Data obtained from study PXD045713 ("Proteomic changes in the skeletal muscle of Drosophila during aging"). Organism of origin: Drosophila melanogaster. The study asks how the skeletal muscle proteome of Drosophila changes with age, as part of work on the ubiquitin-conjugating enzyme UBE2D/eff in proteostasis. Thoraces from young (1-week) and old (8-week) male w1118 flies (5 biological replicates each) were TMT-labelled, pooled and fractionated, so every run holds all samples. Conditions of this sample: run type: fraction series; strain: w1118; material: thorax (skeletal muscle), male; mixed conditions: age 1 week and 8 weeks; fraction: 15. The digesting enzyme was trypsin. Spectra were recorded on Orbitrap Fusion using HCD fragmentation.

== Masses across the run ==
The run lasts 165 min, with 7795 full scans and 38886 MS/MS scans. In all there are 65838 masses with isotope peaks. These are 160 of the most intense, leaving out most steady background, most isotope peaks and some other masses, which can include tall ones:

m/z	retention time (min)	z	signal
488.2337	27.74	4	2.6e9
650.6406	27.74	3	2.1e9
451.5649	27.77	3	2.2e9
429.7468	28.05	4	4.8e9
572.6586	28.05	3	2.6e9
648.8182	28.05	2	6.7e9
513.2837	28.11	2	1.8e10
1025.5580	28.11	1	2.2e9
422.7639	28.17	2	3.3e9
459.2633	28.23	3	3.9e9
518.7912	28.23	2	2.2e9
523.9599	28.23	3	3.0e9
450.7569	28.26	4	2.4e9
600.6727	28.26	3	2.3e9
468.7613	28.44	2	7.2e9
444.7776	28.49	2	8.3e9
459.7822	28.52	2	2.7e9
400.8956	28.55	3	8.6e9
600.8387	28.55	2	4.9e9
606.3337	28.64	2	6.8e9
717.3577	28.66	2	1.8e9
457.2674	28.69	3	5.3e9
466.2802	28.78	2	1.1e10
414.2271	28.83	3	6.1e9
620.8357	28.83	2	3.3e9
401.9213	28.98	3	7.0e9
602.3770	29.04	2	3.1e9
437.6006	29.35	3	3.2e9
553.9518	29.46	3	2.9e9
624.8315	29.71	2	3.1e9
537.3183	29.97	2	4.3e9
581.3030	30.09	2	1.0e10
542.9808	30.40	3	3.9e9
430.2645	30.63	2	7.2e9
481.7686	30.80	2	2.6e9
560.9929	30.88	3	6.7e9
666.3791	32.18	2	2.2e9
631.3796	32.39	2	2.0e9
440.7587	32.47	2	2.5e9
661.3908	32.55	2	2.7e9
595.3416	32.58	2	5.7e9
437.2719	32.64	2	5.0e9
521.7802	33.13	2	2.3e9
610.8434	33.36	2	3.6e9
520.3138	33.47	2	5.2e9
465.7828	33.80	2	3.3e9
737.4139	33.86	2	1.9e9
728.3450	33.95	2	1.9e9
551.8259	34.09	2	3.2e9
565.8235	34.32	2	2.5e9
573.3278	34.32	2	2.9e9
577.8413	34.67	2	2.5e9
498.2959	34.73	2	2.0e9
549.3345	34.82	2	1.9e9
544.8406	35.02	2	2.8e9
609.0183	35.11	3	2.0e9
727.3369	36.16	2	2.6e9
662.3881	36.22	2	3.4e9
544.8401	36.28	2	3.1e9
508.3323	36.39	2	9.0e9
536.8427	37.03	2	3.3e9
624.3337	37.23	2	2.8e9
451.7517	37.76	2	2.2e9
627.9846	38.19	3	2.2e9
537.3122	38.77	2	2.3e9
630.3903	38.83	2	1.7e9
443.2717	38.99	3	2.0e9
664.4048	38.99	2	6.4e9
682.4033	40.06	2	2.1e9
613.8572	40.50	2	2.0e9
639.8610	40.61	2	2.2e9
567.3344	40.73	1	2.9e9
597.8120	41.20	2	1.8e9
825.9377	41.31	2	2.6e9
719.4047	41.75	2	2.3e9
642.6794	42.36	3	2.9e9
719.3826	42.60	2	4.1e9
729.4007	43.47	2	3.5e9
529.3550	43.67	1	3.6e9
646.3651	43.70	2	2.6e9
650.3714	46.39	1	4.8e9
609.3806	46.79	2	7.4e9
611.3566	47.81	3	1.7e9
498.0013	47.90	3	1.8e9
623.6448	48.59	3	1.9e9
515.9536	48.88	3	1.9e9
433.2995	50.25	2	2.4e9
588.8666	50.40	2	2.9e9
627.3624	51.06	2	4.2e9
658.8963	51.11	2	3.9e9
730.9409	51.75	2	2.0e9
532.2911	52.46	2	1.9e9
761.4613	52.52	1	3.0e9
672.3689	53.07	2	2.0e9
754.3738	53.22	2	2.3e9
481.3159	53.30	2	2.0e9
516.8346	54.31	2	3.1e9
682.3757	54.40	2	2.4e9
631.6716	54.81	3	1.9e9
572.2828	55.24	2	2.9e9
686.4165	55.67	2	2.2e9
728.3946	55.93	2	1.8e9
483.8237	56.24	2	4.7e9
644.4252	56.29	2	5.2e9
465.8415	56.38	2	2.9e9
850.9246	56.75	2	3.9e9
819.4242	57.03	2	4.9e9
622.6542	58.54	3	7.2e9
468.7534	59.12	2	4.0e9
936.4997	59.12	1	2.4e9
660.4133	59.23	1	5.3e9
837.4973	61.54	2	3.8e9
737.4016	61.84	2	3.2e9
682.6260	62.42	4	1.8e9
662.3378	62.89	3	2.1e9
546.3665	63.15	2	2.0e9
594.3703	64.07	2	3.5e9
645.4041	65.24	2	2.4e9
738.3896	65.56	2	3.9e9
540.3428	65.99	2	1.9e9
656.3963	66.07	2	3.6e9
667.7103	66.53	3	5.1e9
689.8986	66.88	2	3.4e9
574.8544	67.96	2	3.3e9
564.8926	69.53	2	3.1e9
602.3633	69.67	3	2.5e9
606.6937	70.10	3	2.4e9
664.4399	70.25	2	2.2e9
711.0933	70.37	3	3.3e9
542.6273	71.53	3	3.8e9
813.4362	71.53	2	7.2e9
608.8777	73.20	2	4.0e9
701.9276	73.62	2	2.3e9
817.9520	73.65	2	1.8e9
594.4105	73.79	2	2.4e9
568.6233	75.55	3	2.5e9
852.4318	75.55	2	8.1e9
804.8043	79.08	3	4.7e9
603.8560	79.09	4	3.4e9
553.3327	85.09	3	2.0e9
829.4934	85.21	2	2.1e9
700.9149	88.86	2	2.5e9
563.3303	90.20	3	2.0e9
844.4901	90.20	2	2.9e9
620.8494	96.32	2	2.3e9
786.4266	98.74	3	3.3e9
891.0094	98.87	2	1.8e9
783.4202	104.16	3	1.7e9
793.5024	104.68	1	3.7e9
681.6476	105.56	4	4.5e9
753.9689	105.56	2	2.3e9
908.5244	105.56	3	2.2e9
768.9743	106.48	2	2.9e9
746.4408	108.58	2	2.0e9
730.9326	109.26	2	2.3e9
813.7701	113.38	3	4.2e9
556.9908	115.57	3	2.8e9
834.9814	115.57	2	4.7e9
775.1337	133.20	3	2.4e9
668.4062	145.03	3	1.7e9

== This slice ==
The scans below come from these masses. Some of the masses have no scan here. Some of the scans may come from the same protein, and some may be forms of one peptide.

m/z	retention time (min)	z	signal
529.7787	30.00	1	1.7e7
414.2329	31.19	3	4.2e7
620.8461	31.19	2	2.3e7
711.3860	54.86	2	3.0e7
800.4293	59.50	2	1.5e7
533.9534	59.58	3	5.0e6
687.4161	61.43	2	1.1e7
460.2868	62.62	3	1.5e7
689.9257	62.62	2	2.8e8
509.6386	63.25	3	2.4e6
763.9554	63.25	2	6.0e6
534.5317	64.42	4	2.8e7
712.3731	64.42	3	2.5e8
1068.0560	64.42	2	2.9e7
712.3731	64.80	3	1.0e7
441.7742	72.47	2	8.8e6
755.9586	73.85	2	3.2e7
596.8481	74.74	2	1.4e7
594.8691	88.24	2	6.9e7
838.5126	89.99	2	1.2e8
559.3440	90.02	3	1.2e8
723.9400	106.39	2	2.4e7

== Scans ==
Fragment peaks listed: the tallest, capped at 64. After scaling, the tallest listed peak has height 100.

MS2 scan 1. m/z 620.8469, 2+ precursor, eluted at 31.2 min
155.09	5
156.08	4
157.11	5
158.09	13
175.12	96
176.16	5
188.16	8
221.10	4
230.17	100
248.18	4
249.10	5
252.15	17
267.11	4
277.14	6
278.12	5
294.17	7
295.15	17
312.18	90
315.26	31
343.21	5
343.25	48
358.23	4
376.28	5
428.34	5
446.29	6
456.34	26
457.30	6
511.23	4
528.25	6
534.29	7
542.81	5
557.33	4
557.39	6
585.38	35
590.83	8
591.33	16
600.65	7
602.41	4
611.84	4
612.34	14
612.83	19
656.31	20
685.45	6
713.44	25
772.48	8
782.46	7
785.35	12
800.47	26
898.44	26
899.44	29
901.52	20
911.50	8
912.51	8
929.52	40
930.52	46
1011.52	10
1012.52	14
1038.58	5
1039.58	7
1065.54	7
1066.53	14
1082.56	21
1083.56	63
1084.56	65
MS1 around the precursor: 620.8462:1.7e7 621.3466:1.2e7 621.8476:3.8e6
Best candidate: [TMT6plex]-LLEQSEHR
Confidence: firm
From: Chitinase-like protein Idgf5 (Idgf5, Q8T0R7)
Labelled peaks: 157.11 (y1-18) | 158.09 (y1-17) | 175.12 (y1) | 230.17 (tag ion) | 249.10 (int(EH-18)) | 267.11 (int(EH)) | 294.17 (y2-18) | 295.15 (y2-17) | 312.18 (y2) | 315.26 (a1) | 343.25 (b1) | 428.34 (a2) | 456.34 (b2) | 511.23 (y4-17) | 528.25 (y4) | 557.39 (a3) | 585.38 (b3) | 611.84 (parent-18^2+) | 612.34 (parent-17^2+) | 612.83 (parent-17^2+ M+1) | 656.31 (y5) | 685.45 (a4) | 713.44 (b4) | 772.48 (a5) | 782.46 (b5-18) | 785.35 (y6) | 800.47 (b5) | 898.44 (y7) | 899.44 (y7 M+1) | 901.52 (a6) | 911.50 (b6-18) | 912.51 (b6-18 M+1) | 929.52 (b6) | 930.52 (b6 M+1)

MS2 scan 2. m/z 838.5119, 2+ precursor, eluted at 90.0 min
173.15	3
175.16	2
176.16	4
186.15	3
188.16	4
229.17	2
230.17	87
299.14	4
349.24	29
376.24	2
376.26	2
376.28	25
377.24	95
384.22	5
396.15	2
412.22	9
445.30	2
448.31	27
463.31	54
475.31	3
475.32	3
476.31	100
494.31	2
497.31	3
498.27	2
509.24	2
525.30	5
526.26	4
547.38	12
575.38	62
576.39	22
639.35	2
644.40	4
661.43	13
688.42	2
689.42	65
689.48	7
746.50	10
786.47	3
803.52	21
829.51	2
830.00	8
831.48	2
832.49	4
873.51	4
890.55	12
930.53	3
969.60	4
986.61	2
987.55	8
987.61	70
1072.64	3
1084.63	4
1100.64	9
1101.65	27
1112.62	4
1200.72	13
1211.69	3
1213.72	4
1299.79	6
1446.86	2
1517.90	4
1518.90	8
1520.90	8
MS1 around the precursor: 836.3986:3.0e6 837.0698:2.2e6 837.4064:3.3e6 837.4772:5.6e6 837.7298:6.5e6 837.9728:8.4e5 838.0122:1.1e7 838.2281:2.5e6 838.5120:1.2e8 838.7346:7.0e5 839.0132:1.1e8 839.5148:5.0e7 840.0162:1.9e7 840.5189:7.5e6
Best candidate: [TMT6plex]-FVVNPSGGLISK[TMT6plex]
Confidence: firm
From: Sterol carrier protein 2 (ScpX, Q9VJ43)
Labelled peaks: 230.17 (tag ion) | 299.14 (int(NPS)) | 349.24 (a1) | 376.28 (y1) | 377.24 (b1) | 412.22 (int(PSGGL)) | 445.30 (y2-18) | 448.31 (a2) | 463.31 (y2) | 476.31 (b2) | 494.31 (y8^2+) | 525.30 (int(PSGGLI)) | 547.38 (a3) | 575.38 (b3) | 576.39 (y3) | 661.43 (a4) | 689.42 (b4) | 689.48 (y4) | 746.50 (y5) | 786.47 (b5) | 803.52 (y6) | 829.51 (parent-18^2+) | 830.00 (parent-17^2+) | 873.51 (b6) | 890.55 (y7) | 930.53 (b7) | 969.60 (y8-18) | 987.55 (b8) | 987.61 (y8) | 1072.64 (a9) | 1084.63 (y9-17) | 1100.64 (b9) | 1101.65 (y9) | 1200.72 (y10) | 1213.72 (b10) | 1299.79 (y11)

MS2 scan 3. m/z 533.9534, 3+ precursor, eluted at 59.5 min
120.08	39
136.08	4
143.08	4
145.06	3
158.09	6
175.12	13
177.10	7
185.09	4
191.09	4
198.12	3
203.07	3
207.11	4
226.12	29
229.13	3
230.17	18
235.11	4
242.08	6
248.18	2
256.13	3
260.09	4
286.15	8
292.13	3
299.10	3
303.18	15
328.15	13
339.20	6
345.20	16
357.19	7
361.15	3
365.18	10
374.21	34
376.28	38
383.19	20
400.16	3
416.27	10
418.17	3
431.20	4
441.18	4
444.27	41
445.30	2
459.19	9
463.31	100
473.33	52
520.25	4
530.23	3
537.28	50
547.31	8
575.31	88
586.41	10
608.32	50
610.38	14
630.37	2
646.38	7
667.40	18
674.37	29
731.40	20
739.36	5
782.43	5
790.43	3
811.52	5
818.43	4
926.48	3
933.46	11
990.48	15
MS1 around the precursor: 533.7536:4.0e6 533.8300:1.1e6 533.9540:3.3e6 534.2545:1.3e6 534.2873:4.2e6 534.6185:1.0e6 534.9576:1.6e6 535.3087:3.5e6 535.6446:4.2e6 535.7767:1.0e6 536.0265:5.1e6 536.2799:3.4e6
Best candidate: [TMT6plex]-DVMVGSDGFSK[TMT6plex]
Confidence: firm
From: Calpain-B (CalpB, Q9VT65)
Labelled peaks: 120.08 (imm. F) | 145.06 (int(GS)) | 203.07 (int(SD)) | 207.11 (int(FS-28)) | 230.17 (tag ion) | 235.11 (int(FS)) | 242.08 (int(GSD-18)) | 260.09 (int(GSD)) | 292.13 (int(GFS)) | 345.20 (b1) | 376.28 (y1) | 416.27 (a2) | 444.27 (b2) | 445.30 (y2-18) | 463.31 (y2) | 547.31 (a3) | 575.31 (b3) | 610.38 (y3) | 646.38 (a4) | 667.40 (y4) | 674.37 (b4) | 731.40 (b5) | 782.43 (y5) | 790.43 (a6) | 818.43 (b6) | 926.48 (y7) | 933.46 (b7) | 990.48 (b8)

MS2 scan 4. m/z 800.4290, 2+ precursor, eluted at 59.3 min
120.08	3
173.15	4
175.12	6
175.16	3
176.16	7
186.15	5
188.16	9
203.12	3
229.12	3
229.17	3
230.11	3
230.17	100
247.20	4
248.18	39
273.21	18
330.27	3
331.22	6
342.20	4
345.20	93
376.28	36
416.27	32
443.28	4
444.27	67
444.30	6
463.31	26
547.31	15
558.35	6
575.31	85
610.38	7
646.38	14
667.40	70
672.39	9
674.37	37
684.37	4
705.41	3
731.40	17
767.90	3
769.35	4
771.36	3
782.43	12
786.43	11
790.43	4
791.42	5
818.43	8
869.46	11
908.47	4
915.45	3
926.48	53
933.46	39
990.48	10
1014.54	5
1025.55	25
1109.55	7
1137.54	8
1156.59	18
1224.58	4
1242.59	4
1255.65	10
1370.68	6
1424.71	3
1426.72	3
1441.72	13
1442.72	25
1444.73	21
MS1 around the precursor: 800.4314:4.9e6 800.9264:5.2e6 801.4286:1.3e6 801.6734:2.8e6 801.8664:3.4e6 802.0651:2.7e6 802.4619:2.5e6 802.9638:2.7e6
Same neutral mass as scan 3, in a different charge state and at about the same time. Shared peaks include that scan's b7, b8, y1, y2, y3, y4, y5 and y7.
Best candidate: [TMT6plex]-DVMVGSDGFSK[TMT6plex]
Confidence: firm
From: Calpain-B (CalpB, Q9VT65)
Labelled peaks: 120.08 (imm. F) | 230.17 (tag ion) | 345.20 (b1) | 376.28 (y1) | 416.27 (a2) | 444.27 (b2) | 463.31 (y2) | 547.31 (a3) | 575.31 (b3) | 610.38 (y3) | 646.38 (a4) | 667.40 (y4) | 674.37 (b4) | 731.40 (b5) | 782.43 (y5) | 790.43 (a6) | 791.42 (parent-18^2+) | 818.43 (b6) | 869.46 (y6) | 908.47 (y7-18) | 915.45 (b7-18) | 926.48 (y7) | 933.46 (b7) | 990.48 (b8) | 1025.55 (y8) | 1109.55 (a9) | 1137.54 (b9) | 1156.59 (y9) | 1224.58 (b10) | 1255.65 (y10)

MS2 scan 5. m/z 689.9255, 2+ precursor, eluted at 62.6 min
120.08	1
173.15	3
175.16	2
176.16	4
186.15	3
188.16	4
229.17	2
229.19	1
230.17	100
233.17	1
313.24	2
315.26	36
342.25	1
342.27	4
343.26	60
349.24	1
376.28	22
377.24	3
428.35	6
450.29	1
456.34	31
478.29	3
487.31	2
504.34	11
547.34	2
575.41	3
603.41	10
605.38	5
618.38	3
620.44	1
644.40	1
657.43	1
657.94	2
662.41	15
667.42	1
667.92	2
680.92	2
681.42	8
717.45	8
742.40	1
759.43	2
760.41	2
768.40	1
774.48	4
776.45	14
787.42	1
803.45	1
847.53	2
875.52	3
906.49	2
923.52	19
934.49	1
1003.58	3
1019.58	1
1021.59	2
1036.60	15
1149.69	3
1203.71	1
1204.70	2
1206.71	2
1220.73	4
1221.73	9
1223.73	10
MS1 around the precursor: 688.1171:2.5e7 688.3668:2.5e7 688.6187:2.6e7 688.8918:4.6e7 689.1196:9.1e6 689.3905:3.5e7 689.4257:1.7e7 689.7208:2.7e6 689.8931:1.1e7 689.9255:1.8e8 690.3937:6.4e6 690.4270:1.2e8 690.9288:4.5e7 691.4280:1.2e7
Best candidate: [TMT6plex]-IIFNGTQK[TMT6plex]
Confidence: firm
From: Sterol carrier protein 2 (ScpX, Q9VJ43)
Labelled peaks: 120.08 (imm. F) | 230.17 (tag ion) | 315.26 (a1) | 343.26 (b1) | 376.28 (y1) | 428.35 (a2) | 456.34 (b2) | 487.31 (y2-17) | 504.34 (y2) | 575.41 (a3) | 603.41 (b3) | 605.38 (y3) | 644.40 (y4-18) | 662.41 (y4) | 680.92 (parent-18^2+) | 681.42 (parent-17^2+) | 717.45 (b4) | 759.43 (y5-17) | 774.48 (b5) | 776.45 (y5) | 847.53 (a6) | 875.52 (b6) | 906.49 (y6-17) | 923.52 (y6) | 1003.58 (b7) | 1019.58 (y7-17) | 1036.60 (y7)

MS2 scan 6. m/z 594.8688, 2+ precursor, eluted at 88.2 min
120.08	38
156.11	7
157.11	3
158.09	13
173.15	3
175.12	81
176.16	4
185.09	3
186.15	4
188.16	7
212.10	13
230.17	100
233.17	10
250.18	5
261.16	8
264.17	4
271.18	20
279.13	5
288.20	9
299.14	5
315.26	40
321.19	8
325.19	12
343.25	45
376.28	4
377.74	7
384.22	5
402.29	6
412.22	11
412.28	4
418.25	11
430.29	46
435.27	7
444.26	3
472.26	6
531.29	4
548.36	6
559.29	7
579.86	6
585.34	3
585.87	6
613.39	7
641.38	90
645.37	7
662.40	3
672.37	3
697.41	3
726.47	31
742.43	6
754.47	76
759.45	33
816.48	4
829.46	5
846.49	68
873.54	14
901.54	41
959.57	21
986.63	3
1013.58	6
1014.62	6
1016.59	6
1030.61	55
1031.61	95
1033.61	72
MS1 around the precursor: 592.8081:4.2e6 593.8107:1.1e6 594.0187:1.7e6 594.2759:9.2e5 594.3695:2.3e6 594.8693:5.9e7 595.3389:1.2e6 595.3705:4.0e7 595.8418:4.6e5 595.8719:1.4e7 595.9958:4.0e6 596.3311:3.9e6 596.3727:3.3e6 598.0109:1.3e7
Best candidate: [TMT6plex]-ISPNLFLR
Confidence: firm
From: Uncharacterized protein, isoform F (Dmel\CG42354, M9PHV4)
Labelled peaks: 120.08 (imm. F) | 157.11 (y1-18) | 158.09 (y1-17) | 175.12 (y1) | 185.09 (int(SP)) | 212.10 (int(PN)) | 230.17 (tag ion) | 233.17 (int(LF-28)) | 261.16 (int(LF)) | 271.18 (y2-17) | 288.20 (y2) | 299.14 (int(SPN)) | 315.26 (a1) | 325.19 (int(PNL)) | 343.25 (b1) | 402.29 (a2) | 412.22 (int(SPNL)) | 412.28 (b2-18) | 418.25 (y3-17) | 430.29 (b2) | 435.27 (y3) | 472.26 (int(PNLF)) | 548.36 (y4) | 585.34 (int(PNLFL)) | 585.87 (parent-18^2+) | 613.39 (a4) | 641.38 (b4) | 645.37 (y5-17) | 662.40 (y5) | 726.47 (a5) | 742.43 (y6-17) | 754.47 (b5) | 759.45 (y6) | 829.46 (y7-17) | 846.49 (y7) | 873.54 (a6) | 901.54 (b6) | 986.63 (a7) | 1014.62 (b7)

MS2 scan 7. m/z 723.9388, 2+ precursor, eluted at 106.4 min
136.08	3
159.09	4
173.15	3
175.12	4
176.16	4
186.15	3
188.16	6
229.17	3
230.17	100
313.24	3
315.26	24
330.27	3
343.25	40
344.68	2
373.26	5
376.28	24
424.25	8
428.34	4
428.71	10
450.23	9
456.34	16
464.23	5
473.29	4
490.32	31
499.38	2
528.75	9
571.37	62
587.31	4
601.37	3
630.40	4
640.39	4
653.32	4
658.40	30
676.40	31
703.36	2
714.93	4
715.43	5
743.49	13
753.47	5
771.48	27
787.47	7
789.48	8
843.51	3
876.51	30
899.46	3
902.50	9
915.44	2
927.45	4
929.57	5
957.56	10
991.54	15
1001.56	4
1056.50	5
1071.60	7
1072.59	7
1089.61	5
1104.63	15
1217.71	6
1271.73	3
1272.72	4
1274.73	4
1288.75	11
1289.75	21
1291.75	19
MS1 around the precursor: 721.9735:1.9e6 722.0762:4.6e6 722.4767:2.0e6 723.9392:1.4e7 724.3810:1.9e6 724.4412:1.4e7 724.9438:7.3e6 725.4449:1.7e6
Best candidate: [TMT6plex]-LLDSLWNK[TMT6plex]
Confidence: firm
From: COP9 signalosome complex subunit 5 (CSN5, Q9XZ58)
Labelled peaks: 159.09 (imm. W) | 230.17 (tag ion) | 315.26 (a1) | 343.25 (b1) | 376.28 (y1) | 428.34 (a2) | 456.34 (b2) | 473.29 (y2-17) | 490.32 (y2) | 571.37 (b3) | 630.40 (a4) | 640.39 (b4-18) | 658.40 (b4) | 676.40 (y3) | 714.93 (parent-18^2+) | 715.43 (parent-17^2+) | 743.49 (a5) | 753.47 (b5-18) | 771.48 (b5) | 789.48 (y4) | 876.51 (y5) | 929.57 (a6) | 957.56 (b6) | 991.54 (y6) | 1071.60 (b7) | 1104.63 (y7)

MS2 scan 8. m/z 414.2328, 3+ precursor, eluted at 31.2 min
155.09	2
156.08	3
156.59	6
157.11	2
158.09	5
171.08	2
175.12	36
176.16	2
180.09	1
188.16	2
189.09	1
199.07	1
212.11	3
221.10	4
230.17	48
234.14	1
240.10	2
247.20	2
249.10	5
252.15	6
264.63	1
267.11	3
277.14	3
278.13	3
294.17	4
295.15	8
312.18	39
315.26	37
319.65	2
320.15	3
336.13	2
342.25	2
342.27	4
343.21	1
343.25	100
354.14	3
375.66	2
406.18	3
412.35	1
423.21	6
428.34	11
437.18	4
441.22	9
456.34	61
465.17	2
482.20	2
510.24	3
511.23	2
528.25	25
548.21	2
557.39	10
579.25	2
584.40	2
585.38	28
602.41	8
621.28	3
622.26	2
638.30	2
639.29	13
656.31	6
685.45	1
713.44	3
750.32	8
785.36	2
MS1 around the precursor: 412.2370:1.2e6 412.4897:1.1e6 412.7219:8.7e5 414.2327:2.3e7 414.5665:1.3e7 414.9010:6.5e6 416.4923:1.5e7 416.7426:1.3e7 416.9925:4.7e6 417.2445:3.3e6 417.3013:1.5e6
Same neutral mass as scan 1, at another charge and at about the same time. The peaks in common include scan 1's b2, b3, b4, y1, y2, y4, y5 and y6.
Best candidate: [TMT6plex]-LLEQSEHR
Confidence: firm
From: Chitinase-like protein Idgf5 (Idgf5, Q8T0R7)
Labelled peaks: 156.59 (y2^2+) | 157.11 (y1-18) | 158.09 (y1-17) | 175.12 (y1) | 212.11 (y3-18^2+) | 230.17 (tag ion) | 249.10 (int(EH-18)) | 264.63 (y4^2+) | 267.11 (int(EH)) | 294.17 (y2-18) | 295.15 (y2-17) | 312.18 (y2) | 315.26 (a1) | 319.65 (y5-18^2+) | 320.15 (y5-17^2+) | 336.13 (int(SEH-18)) | 343.25 (b1) | 354.14 (int(SEH)) | 423.21 (y3-18) | 428.34 (a2) | 441.22 (y3) | 456.34 (b2) | 482.20 (int(QSEH)) | 510.24 (y4-18) | 511.23 (y4-17) | 528.25 (y4) | 557.39 (a3) | 585.38 (b3) | 638.30 (y5-18) | 639.29 (y5-17) | 656.31 (y5) | 685.45 (a4) | 713.44 (b4) | 785.36 (y6)

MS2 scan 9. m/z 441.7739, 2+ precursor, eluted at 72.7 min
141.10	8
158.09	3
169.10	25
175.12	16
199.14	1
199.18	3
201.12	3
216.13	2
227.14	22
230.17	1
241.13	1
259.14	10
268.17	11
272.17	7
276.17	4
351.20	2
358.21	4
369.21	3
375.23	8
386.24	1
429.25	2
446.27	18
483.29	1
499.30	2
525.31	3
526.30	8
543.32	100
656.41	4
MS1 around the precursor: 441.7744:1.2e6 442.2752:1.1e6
Best candidate: [Acetyl]-ALIPAVTR
Confidence: firm
From: Beta-lactamase-like protein 2 homolog (CG12375, Q9VLS9)
Labelled peaks: 141.10 (int(PA-28)) | 158.09 (y1-17) | 169.10 (int(PA)) | 175.12 (y1) | 199.14 (a2) | 201.12 (int(VT)) | 227.14 (b2) | 259.14 (y2-17) | 268.17 (int(PAV)) | 272.17 (y5^2+) | 276.17 (y2) | 358.21 (y3-17) | 369.21 (int(PAVT)) | 375.23 (y3) | 429.25 (y4-17) | 446.27 (y4) | 525.31 (y5-18) | 526.30 (y5-17) | 543.32 (y5) | 656.41 (y6)

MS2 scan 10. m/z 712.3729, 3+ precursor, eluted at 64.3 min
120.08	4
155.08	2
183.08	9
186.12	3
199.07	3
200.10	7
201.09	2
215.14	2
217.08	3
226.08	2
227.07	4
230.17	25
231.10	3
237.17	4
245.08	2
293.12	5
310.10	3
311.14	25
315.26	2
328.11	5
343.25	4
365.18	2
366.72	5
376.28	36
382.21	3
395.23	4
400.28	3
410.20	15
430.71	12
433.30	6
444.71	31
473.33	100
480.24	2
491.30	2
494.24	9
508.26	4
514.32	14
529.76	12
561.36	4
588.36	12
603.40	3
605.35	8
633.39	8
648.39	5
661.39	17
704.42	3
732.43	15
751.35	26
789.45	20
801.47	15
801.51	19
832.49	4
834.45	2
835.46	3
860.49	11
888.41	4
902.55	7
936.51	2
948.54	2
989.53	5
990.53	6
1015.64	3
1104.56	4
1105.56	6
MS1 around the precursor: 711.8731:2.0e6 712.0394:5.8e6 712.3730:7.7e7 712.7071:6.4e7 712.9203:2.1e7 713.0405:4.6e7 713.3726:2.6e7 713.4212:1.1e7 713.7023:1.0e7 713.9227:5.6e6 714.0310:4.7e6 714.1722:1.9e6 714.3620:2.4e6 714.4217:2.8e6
Best candidate: [TMT6plex]-LGNFAGAEDTENVDPK[TMT6plex]
Confidence: firm
From: Uncharacterized protein, isoform F (Dmel\CG42354, M9PHV4)
Labelled peaks: 120.08 (imm. F) | 183.08 (int(AE-18)) | 199.07 (int(DT-18)) | 200.10 (int(AGA)) | 201.09 (int(AE)) | 217.08 (int(DT)) | 227.07 (int(ED-18)) | 230.17 (tag ion) | 231.10 (int(TE)) | 237.17 (y2^2+) | 245.08 (int(ED)) | 315.26 (a1) | 343.25 (b1) | 376.28 (y1) | 400.28 (b2) | 473.33 (y2) | 514.32 (b3) | 588.36 (y3) | 633.39 (a4) | 661.39 (b4) | 732.43 (b5) | 789.45 (b6) | 801.47 (y5) | 832.49 (a7) | 860.49 (b7) | 989.53 (b8) | 990.53 (b8 M+1) | 1104.56 (b9) | 1105.56 (b9 M+1)
Probable second peptide in the scan: [TMT6plex]-YDAGDHVAMFPVNDK[TMT6plex] (3+, m/z 713.03): 491.30 (y2) | 508.26 (b2) | 605.35 (y3) | 704.42 (y4) | 751.35 (b5) | 888.41 (b6) | 948.54 (y6)

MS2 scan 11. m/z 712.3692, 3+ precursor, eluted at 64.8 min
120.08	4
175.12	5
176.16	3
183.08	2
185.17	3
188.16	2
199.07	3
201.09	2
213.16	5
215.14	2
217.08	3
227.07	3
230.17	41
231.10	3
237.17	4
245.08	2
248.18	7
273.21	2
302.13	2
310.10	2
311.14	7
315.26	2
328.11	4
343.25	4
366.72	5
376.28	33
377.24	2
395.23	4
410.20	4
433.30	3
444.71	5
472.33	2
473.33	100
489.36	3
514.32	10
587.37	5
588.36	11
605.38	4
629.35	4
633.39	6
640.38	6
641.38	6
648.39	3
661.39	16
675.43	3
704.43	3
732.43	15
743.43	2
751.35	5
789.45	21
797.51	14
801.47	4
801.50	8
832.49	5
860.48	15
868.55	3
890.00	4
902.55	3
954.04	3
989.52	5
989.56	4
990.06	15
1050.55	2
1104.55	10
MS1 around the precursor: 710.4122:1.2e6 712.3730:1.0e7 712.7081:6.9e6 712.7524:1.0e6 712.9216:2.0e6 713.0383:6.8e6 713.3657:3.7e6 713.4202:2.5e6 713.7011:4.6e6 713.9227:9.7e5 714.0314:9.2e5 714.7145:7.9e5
The same precursor as scan 10 and at about the same time. The peaks in common include scan 10's b7, b8, b9, y1, y2, y2^2+, y3 and y5.
Best candidate: [TMT6plex]-LGNFAGAEDTENVDPK[TMT6plex]
Confidence: good
From: Uncharacterized protein, isoform F (Dmel\CG42354, M9PHV4)
Labelled peaks: 120.08 (imm. F) | 183.08 (int(AE-18)) | 199.07 (int(DT-18)) | 201.09 (int(AE)) | 217.08 (int(DT)) | 227.07 (int(ED-18)) | 230.17 (tag ion) | 231.10 (int(TE)) | 237.17 (y2^2+) | 245.08 (int(ED)) | 315.26 (a1) | 343.25 (b1) | 376.28 (y1) | 473.33 (y2) | 514.32 (b3) | 588.36 (y3) | 633.39 (a4) | 661.39 (b4) | 704.43 (a5) | 732.43 (b5) | 789.45 (b6) | 801.47 (y5) | 832.49 (a7) | 860.48 (b7) | 989.52 (b8) | 1104.55 (b9)

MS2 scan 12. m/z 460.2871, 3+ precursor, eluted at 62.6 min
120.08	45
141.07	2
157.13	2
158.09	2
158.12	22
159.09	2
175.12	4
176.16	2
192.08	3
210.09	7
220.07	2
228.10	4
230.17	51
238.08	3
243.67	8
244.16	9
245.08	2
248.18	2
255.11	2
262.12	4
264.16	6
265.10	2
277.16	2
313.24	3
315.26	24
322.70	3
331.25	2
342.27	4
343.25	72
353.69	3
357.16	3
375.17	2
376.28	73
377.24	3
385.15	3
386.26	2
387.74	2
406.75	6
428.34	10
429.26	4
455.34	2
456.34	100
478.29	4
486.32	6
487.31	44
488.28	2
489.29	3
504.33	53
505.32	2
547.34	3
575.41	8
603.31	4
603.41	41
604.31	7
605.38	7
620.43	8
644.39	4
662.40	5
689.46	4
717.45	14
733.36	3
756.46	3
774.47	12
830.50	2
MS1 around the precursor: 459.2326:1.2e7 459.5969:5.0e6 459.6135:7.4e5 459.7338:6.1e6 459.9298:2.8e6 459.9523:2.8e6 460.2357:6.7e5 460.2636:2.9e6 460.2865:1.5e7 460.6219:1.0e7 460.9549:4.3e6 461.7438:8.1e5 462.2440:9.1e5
The same neutral mass as scan 5, in a different charge state and at about the same time. Shared peaks include scan 5's b2, b3, b4, b5, y1, y2, y3 and y4.
Best candidate: [TMT6plex]-IIFNGTQK[TMT6plex]
Confidence: firm
From: Sterol carrier protein 2 (ScpX, Q9VJ43)
Labelled peaks: 120.08 (imm. F) | 230.17 (tag ion) | 244.16 (y2-17^2+) | 262.12 (int(FN)) | 315.26 (a1) | 322.70 (y4-18^2+) | 343.25 (b1) | 376.28 (y1) | 428.34 (a2) | 456.34 (b2) | 486.32 (y2-18) | 487.31 (y2-17) | 504.33 (y2) | 575.41 (a3) | 603.41 (b3) | 605.38 (y3) | 644.39 (y4-18) | 662.40 (y4) | 689.46 (a4) | 717.45 (b4) | 756.46 (b5-18) | 774.47 (b5)

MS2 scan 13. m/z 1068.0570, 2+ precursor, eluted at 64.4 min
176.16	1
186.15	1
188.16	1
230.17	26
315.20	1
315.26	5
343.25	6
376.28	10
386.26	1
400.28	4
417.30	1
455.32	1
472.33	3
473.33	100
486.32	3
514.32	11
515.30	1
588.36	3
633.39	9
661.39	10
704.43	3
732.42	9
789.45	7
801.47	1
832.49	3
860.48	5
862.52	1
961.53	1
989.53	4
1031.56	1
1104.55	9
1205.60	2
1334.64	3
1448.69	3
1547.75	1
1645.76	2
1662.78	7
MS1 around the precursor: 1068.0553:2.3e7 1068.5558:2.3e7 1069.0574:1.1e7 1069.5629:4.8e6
The same neutral mass as scan 10, at another charge and at about the same time. Shared peaks include that scan's b6, b7, b8, b9, y1, y2, y3 and y5.
Best candidate: [TMT6plex]-LGNFAGAEDTENVDPK[TMT6plex]
Confidence: firm
From: Uncharacterized protein, isoform F (Dmel\CG42354, M9PHV4)
Labelled peaks: 230.17 (tag ion) | 315.26 (a1) | 343.25 (b1) | 376.28 (y1) | 400.28 (b2) | 455.32 (y2-18) | 473.33 (y2) | 486.32 (a3) | 514.32 (b3) | 588.36 (y3) | 633.39 (a4) | 661.39 (b4) | 704.43 (a5) | 732.42 (b5) | 789.45 (b6) | 801.47 (y5) | 832.49 (a7) | 860.48 (b7) | 961.53 (a8) | 989.53 (b8) | 1031.56 (y7) | 1104.55 (b9) | 1205.60 (b10) | 1334.64 (b11) | 1448.69 (b12) | 1547.75 (b13) | 1645.76 (b14-17) | 1662.78 (b14)

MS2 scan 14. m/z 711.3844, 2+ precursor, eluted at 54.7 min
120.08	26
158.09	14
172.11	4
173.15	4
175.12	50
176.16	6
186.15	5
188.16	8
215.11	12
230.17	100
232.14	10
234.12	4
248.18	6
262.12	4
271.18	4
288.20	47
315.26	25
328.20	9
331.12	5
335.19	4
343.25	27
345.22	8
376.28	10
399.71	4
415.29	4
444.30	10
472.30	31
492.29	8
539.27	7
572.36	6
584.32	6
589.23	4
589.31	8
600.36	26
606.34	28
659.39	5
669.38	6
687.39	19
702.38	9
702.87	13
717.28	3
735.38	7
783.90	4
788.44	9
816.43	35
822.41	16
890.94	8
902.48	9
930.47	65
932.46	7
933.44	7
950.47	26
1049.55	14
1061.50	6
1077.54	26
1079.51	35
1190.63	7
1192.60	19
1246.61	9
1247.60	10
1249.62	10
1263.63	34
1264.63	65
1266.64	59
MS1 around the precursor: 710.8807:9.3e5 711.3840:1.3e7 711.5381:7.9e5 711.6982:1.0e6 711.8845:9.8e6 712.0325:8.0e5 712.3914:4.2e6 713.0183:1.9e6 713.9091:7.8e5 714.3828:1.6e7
Best candidate: [TMT6plex]-LEQSENFLGR
Confidence: firm
From: COP9 signalosome complex subunit 5 (CSN5, Q9XZ58)
Labelled peaks: 120.08 (imm. F) | 158.09 (y1-17) | 175.12 (y1) | 215.11 (y2-17) | 230.17 (tag ion) | 232.14 (y2) | 234.12 (int(NF-28)) | 262.12 (int(NF)) | 315.26 (a1) | 328.20 (y3-17) | 331.12 (int(SEN)) | 343.25 (b1) | 345.22 (y3) | 444.30 (a2) | 472.30 (b2) | 492.29 (y4) | 572.36 (a3) | 589.31 (y5-17) | 600.36 (b3) | 606.34 (y5) | 659.39 (a4) | 669.38 (b4-18) | 687.39 (b4) | 702.38 (parent-18^2+) | 702.87 (parent-17^2+) | 735.38 (y6) | 788.44 (a5) | 816.43 (b5) | 822.41 (y7) | 902.48 (a6) | 930.47 (b6) | 932.46 (y8-18) | 933.44 (y8-17) | 950.47 (y8) | 1049.55 (a7) | 1061.50 (y9-18) | 1077.54 (b7) | 1079.51 (y9) | 1190.63 (b8)

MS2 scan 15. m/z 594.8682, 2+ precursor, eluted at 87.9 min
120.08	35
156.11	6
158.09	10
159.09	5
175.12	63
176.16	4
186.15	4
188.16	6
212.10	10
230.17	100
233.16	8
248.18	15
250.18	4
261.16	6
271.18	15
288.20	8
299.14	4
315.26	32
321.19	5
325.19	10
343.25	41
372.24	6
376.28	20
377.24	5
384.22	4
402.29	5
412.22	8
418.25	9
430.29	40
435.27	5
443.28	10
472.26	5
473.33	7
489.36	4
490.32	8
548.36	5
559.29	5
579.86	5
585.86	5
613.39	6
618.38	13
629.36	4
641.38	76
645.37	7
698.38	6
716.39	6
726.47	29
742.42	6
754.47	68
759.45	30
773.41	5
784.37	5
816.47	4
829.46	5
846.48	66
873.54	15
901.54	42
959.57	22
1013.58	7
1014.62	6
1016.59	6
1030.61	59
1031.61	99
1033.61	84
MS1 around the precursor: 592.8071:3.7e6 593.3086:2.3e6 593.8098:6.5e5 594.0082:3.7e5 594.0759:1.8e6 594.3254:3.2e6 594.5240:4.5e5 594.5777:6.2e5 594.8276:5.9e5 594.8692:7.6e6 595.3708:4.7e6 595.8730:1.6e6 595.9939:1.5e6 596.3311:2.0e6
The same precursor as scan 6 and at about the same time. Recurring here: scan 6's b6, b7, y1, y2, y3, y4, y6 and y7.
Best candidate: [TMT6plex]-ISPNLFLR
Confidence: firm
From: Uncharacterized protein, isoform F (Dmel\CG42354, M9PHV4)
Labelled peaks: 120.08 (imm. F) | 158.09 (y1-17) | 175.12 (y1) | 212.10 (int(PN)) | 230.17 (tag ion) | 233.16 (int(LF-28)) | 261.16 (int(LF)) | 271.18 (y2-17) | 288.20 (y2) | 299.14 (int(SPN)) | 315.26 (a1) | 325.19 (int(PNL)) | 343.25 (b1) | 402.29 (a2) | 412.22 (int(SPNL)) | 418.25 (y3-17) | 430.29 (b2) | 435.27 (y3) | 472.26 (int(PNLF)) | 548.36 (y4) | 585.86 (parent-18^2+) | 613.39 (a4) | 641.38 (b4) | 645.37 (y5-17) | 726.47 (a5) | 742.42 (y6-17) | 754.47 (b5) | 759.45 (y6) | 829.46 (y7-17) | 846.48 (y7) | 873.54 (a6) | 901.54 (b6) | 1014.62 (b7)

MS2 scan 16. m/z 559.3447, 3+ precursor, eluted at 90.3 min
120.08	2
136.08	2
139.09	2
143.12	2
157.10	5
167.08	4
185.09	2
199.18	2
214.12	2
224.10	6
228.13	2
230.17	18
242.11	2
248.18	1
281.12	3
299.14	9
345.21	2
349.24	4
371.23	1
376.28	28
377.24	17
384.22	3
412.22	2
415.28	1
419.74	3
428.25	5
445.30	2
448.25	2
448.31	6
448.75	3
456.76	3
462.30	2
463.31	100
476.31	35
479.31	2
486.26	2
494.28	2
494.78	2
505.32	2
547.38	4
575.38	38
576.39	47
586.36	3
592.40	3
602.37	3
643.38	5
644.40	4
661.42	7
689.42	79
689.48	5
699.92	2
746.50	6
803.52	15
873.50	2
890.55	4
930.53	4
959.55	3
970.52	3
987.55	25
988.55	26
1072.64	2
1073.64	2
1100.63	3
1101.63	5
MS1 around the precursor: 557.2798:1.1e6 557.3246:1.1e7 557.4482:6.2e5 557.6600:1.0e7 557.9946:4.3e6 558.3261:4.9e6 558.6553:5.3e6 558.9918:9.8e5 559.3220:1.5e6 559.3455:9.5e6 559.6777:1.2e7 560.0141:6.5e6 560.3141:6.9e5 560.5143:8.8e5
The same neutral mass as scan 2, in a different charge state and at about the same time. Shared peaks include scan 2's b9, y1, y2, y3, y4, y5, y6 and y7.
Best candidate: [TMT6plex]-FVVNPSGGLISK[TMT6plex]
Confidence: firm
From: Sterol carrier protein 2 (ScpX, Q9VJ43)
Labelled peaks: 120.08 (imm. F) | 157.10 (int(PS-28)) | 167.08 (int(PS-18)) | 185.09 (int(PS)) | 214.12 (int(VN)) | 224.10 (int(PSG-18)) | 228.13 (int(GGL)) | 230.17 (tag ion) | 242.11 (int(PSG)) | 281.12 (int(NPS-18)) | 299.14 (int(NPS)) | 349.24 (a1) | 371.23 (int(GLIS)) | 376.28 (y1) | 377.24 (b1) | 412.22 (int(PSGGL)) | 445.30 (y2-18) | 448.31 (a2) | 463.31 (y2) | 476.31 (b2) | 547.38 (a3) | 575.38 (b3) | 576.39 (y3) | 661.42 (a4) | 689.42 (b4) | 689.48 (y4) | 746.50 (y5) | 803.52 (y6) | 873.50 (b6) | 890.55 (y7) | 930.53 (b7) | 959.55 (a8) | 970.52 (b8-17) | 987.55 (b8) | 988.55 (b8 M+1) | 1072.64 (a9) | 1073.64 (a9 M+1) | 1100.63 (b9)

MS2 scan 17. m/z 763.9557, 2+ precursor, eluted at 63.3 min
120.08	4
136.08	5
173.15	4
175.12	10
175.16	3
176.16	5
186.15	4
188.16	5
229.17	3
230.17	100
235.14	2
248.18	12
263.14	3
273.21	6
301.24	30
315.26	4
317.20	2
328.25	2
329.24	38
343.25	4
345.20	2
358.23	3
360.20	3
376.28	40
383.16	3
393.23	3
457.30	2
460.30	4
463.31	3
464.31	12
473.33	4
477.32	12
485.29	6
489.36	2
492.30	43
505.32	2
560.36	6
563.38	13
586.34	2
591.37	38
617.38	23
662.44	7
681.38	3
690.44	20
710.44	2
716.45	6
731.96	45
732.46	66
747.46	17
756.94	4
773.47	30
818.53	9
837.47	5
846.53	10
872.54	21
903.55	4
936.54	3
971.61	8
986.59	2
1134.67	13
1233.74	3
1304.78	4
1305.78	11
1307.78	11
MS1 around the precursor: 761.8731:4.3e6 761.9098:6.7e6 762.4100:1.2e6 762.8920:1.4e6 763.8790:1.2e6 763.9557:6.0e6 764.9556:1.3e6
Best candidate: [TMT6plex]-VYVVGVGM[Oxidation]TK[TMT6plex]
Confidence: firm
From: Sterol carrier protein 2 (ScpX, Q9VJ43)
Labelled peaks: 136.08 (imm. Y) | 230.17 (tag ion) | 301.24 (a1) | 329.24 (b1) | 376.28 (y1) | 460.30 (y2-17) | 464.31 (a2) | 477.32 (y2) | 492.30 (b2) | 560.36 (y3-64) | 563.38 (a3) | 591.37 (b3) | 617.38 (y4-64) | 662.44 (a4) | 681.38 (y4) | 690.44 (b4) | 716.45 (y5-64) | 731.96 (parent-64^2+) | 732.46 (parent-64^2+ M+1) | 747.46 (b5) | 773.47 (y6-64) | 818.53 (a6) | 837.47 (y6) | 846.53 (b6) | 872.54 (y7-64) | 903.55 (b7) | 936.54 (y7) | 971.61 (y8-64) | 986.59 (b8-64) | 1134.67 (y9-64)

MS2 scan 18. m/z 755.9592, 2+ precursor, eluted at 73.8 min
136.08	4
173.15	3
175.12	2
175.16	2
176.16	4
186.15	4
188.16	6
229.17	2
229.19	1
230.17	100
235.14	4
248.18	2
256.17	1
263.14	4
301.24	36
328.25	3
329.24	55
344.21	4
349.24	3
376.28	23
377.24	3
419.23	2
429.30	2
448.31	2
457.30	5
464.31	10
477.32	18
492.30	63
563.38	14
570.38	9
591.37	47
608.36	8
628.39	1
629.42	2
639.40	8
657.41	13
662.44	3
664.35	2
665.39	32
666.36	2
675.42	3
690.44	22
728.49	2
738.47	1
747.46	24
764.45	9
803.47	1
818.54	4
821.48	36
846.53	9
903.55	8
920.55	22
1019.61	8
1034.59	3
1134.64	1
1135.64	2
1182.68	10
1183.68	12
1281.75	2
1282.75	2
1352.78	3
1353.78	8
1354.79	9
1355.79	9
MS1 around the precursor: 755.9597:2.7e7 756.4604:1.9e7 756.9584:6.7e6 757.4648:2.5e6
Relative to scan 17, the neutral mass is about 15.99 Da lighter. Shared peaks include that scan's b2, b3, b4, b5, b6, b7, y1 and y2. Shifted by that mass: scan 17's y4 to 665.39, y6 to 821.48, y7 to 920.55.
Best candidate: [TMT6plex]-VYVVGVGMTK[TMT6plex]
Confidence: firm
From: Sterol carrier protein 2 (ScpX, Q9VJ43)
Labelled peaks: 136.08 (imm. Y) | 230.17 (tag ion) | 235.14 (int(YV-28)) | 256.17 (int(VVG)) | 263.14 (int(YV)) | 301.24 (a1) | 329.24 (b1) | 376.28 (y1) | 419.23 (int(YVVG)) | 464.31 (a2) | 477.32 (y2) | 492.30 (b2) | 563.38 (a3) | 591.37 (b3) | 608.36 (y3) | 662.44 (a4) | 665.39 (y4) | 690.44 (b4) | 747.46 (b5) | 764.45 (y5) | 803.47 (y6-18) | 818.54 (a6) | 821.48 (y6) | 846.53 (b6) | 903.55 (b7) | 920.55 (y7) | 1019.61 (y8) | 1034.59 (b8) | 1135.64 (b9) | 1182.68 (y9) | 1183.68 (y9 M+1)

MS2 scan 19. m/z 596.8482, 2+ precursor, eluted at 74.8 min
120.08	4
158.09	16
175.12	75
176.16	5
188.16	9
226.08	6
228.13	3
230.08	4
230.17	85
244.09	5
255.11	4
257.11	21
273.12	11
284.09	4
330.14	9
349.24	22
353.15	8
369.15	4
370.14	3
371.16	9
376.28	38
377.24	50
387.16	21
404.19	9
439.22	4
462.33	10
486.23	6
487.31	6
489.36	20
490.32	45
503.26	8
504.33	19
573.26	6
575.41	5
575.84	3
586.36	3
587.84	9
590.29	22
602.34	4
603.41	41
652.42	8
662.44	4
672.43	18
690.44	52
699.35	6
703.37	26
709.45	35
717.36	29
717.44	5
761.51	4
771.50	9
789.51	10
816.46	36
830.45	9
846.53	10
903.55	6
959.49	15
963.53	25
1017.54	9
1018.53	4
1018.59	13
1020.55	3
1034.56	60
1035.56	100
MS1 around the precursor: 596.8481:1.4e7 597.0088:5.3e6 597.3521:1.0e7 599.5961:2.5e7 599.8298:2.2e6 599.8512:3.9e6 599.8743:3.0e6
Best candidate: [TMT6plex]-FLLSVGGDR
Confidence: firm
From: Chitinase-like protein Idgf5 (Idgf5, Q8T0R7)
Labelled peaks: 120.08 (imm. F) | 158.09 (y1-17) | 175.12 (y1) | 230.08 (int(GGD)) | 230.17 (tag ion) | 273.12 (y2-17) | 330.14 (y3-17) | 349.24 (a1) | 377.24 (b1) | 387.16 (y4-17) | 404.19 (y4) | 462.33 (a2) | 486.23 (y5-17) | 490.32 (b2) | 503.26 (y5) | 573.26 (y6-17) | 575.41 (a3) | 587.84 (parent-18^2+) | 590.29 (y6) | 603.41 (b3) | 662.44 (a4) | 672.43 (b4-18) | 690.44 (b4) | 703.37 (y7) | 761.51 (a5) | 771.50 (b5-18) | 789.51 (b5) | 816.46 (y8) | 846.53 (b6) | 903.55 (b7) | 1018.59 (b8)

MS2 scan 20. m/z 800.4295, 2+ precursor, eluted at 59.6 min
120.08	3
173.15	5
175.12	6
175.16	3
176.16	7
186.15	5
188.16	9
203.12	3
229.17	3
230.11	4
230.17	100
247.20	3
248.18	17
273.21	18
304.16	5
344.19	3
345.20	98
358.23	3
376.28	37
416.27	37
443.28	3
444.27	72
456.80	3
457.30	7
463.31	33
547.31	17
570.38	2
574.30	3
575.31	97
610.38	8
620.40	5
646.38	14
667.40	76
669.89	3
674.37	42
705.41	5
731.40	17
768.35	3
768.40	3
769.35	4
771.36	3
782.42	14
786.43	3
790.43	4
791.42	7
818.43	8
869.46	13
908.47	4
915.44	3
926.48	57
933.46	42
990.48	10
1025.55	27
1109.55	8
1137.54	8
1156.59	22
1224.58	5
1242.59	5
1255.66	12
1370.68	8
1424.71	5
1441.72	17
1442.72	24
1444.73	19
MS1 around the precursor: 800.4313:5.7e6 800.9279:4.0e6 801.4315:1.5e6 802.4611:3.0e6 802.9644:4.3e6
Same precursor as scan 4 and at about the same time. The peaks in common include scan 4's y3, y4, y5, y6, y7, y8, y9 and y10.
Best candidate: [TMT6plex]-DVMVGSDGFSK[TMT6plex]
Confidence: firm
From: Calpain-B (CalpB, Q9VT65)
Labelled peaks: 120.08 (imm. F) | 230.17 (tag ion) | 345.20 (b1) | 376.28 (y1) | 416.27 (a2) | 444.27 (b2) | 463.31 (y2) | 547.31 (a3) | 575.31 (b3) | 610.38 (y3) | 646.38 (a4) | 667.40 (y4) | 674.37 (b4) | 731.40 (b5) | 782.42 (y5) | 790.43 (a6) | 791.42 (parent-18^2+) | 818.43 (b6) | 869.46 (y6) | 908.47 (y7-18) | 915.44 (b7-18) | 926.48 (y7) | 933.46 (b7) | 990.48 (b8) | 1025.55 (y8) | 1109.55 (a9) | 1137.54 (b9) | 1156.59 (y9) | 1224.58 (b10) | 1255.66 (y10)

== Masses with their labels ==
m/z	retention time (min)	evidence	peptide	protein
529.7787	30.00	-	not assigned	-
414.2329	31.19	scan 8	[TMT6plex]-LLEQSEHR	Idgf5
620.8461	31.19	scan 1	[TMT6plex]-LLEQSEHR	Idgf5
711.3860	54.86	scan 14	[TMT6plex]-LEQSENFLGR	CSN5
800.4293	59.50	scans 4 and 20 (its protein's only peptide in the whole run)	[TMT6plex]-DVMVGSDGFSK[TMT6plex]	CalpB (rests on one peptide)
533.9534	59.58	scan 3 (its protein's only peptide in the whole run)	[TMT6plex]-DVMVGSDGFSK[TMT6plex]	CalpB (rests on one peptide)
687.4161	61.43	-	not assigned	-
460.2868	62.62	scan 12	[TMT6plex]-IIFNGTQK[TMT6plex]	ScpX
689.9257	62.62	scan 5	[TMT6plex]-IIFNGTQK[TMT6plex]	ScpX
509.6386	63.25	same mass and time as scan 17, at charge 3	[TMT6plex]-VYVVGVGM[Oxidation]TK[TMT6plex]	ScpX
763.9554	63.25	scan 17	[TMT6plex]-VYVVGVGM[Oxidation]TK[TMT6plex]	ScpX
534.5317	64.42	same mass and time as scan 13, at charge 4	[TMT6plex]-LGNFAGAEDTENVDPK[TMT6plex]	Uncharacterized protein, isoform F (M9PHV4)
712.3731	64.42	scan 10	[TMT6plex]-LGNFAGAEDTENVDPK[TMT6plex]	Uncharacterized protein, isoform F (M9PHV4)
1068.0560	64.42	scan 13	[TMT6plex]-LGNFAGAEDTENVDPK[TMT6plex]	Uncharacterized protein, isoform F (M9PHV4)
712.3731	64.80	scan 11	[TMT6plex]-LGNFAGAEDTENVDPK[TMT6plex]	Uncharacterized protein, isoform F (M9PHV4)
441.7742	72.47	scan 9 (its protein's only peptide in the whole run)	[Acetyl]-ALIPAVTR	CG12375 (rests on one peptide)
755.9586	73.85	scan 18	[TMT6plex]-VYVVGVGMTK[TMT6plex]	ScpX
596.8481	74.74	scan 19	[TMT6plex]-FLLSVGGDR	Idgf5
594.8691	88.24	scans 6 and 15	[TMT6plex]-ISPNLFLR	Uncharacterized protein, isoform F (M9PHV4)
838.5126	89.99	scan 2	[TMT6plex]-FVVNPSGGLISK[TMT6plex]	ScpX
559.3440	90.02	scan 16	[TMT6plex]-FVVNPSGGLISK[TMT6plex]	ScpX
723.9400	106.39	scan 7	[TMT6plex]-LLDSLWNK[TMT6plex]	CSN5

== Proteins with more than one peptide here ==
- Scans 1, 8 and 19: 2 peptides of Chitinase-like protein Idgf5 (Idgf5, Q8T0R7). These scans cover residues 106-114 and 130-137 of its 444 residues.
- Scans 2, 5, 12, 16, 17 and 18: 3 peptides of Sterol carrier protein 2 (ScpX, Q9VJ43). These scans cover residues 6-15, 334-345 and 476-483 of its 544 residues.
- Scans 6, 10, 11, 13 and 15: 2 peptides of Uncharacterized protein, isoform F (Dmel\CG42354, M9PHV4). These scans cover residues 104-111 and 336-351 of its 503 residues.
- Scans 7 and 14: 2 peptides of COP9 signalosome complex subunit 5 (CSN5, Q9XZ58). These scans cover residues 234-241 and 270-279 of its 327 residues.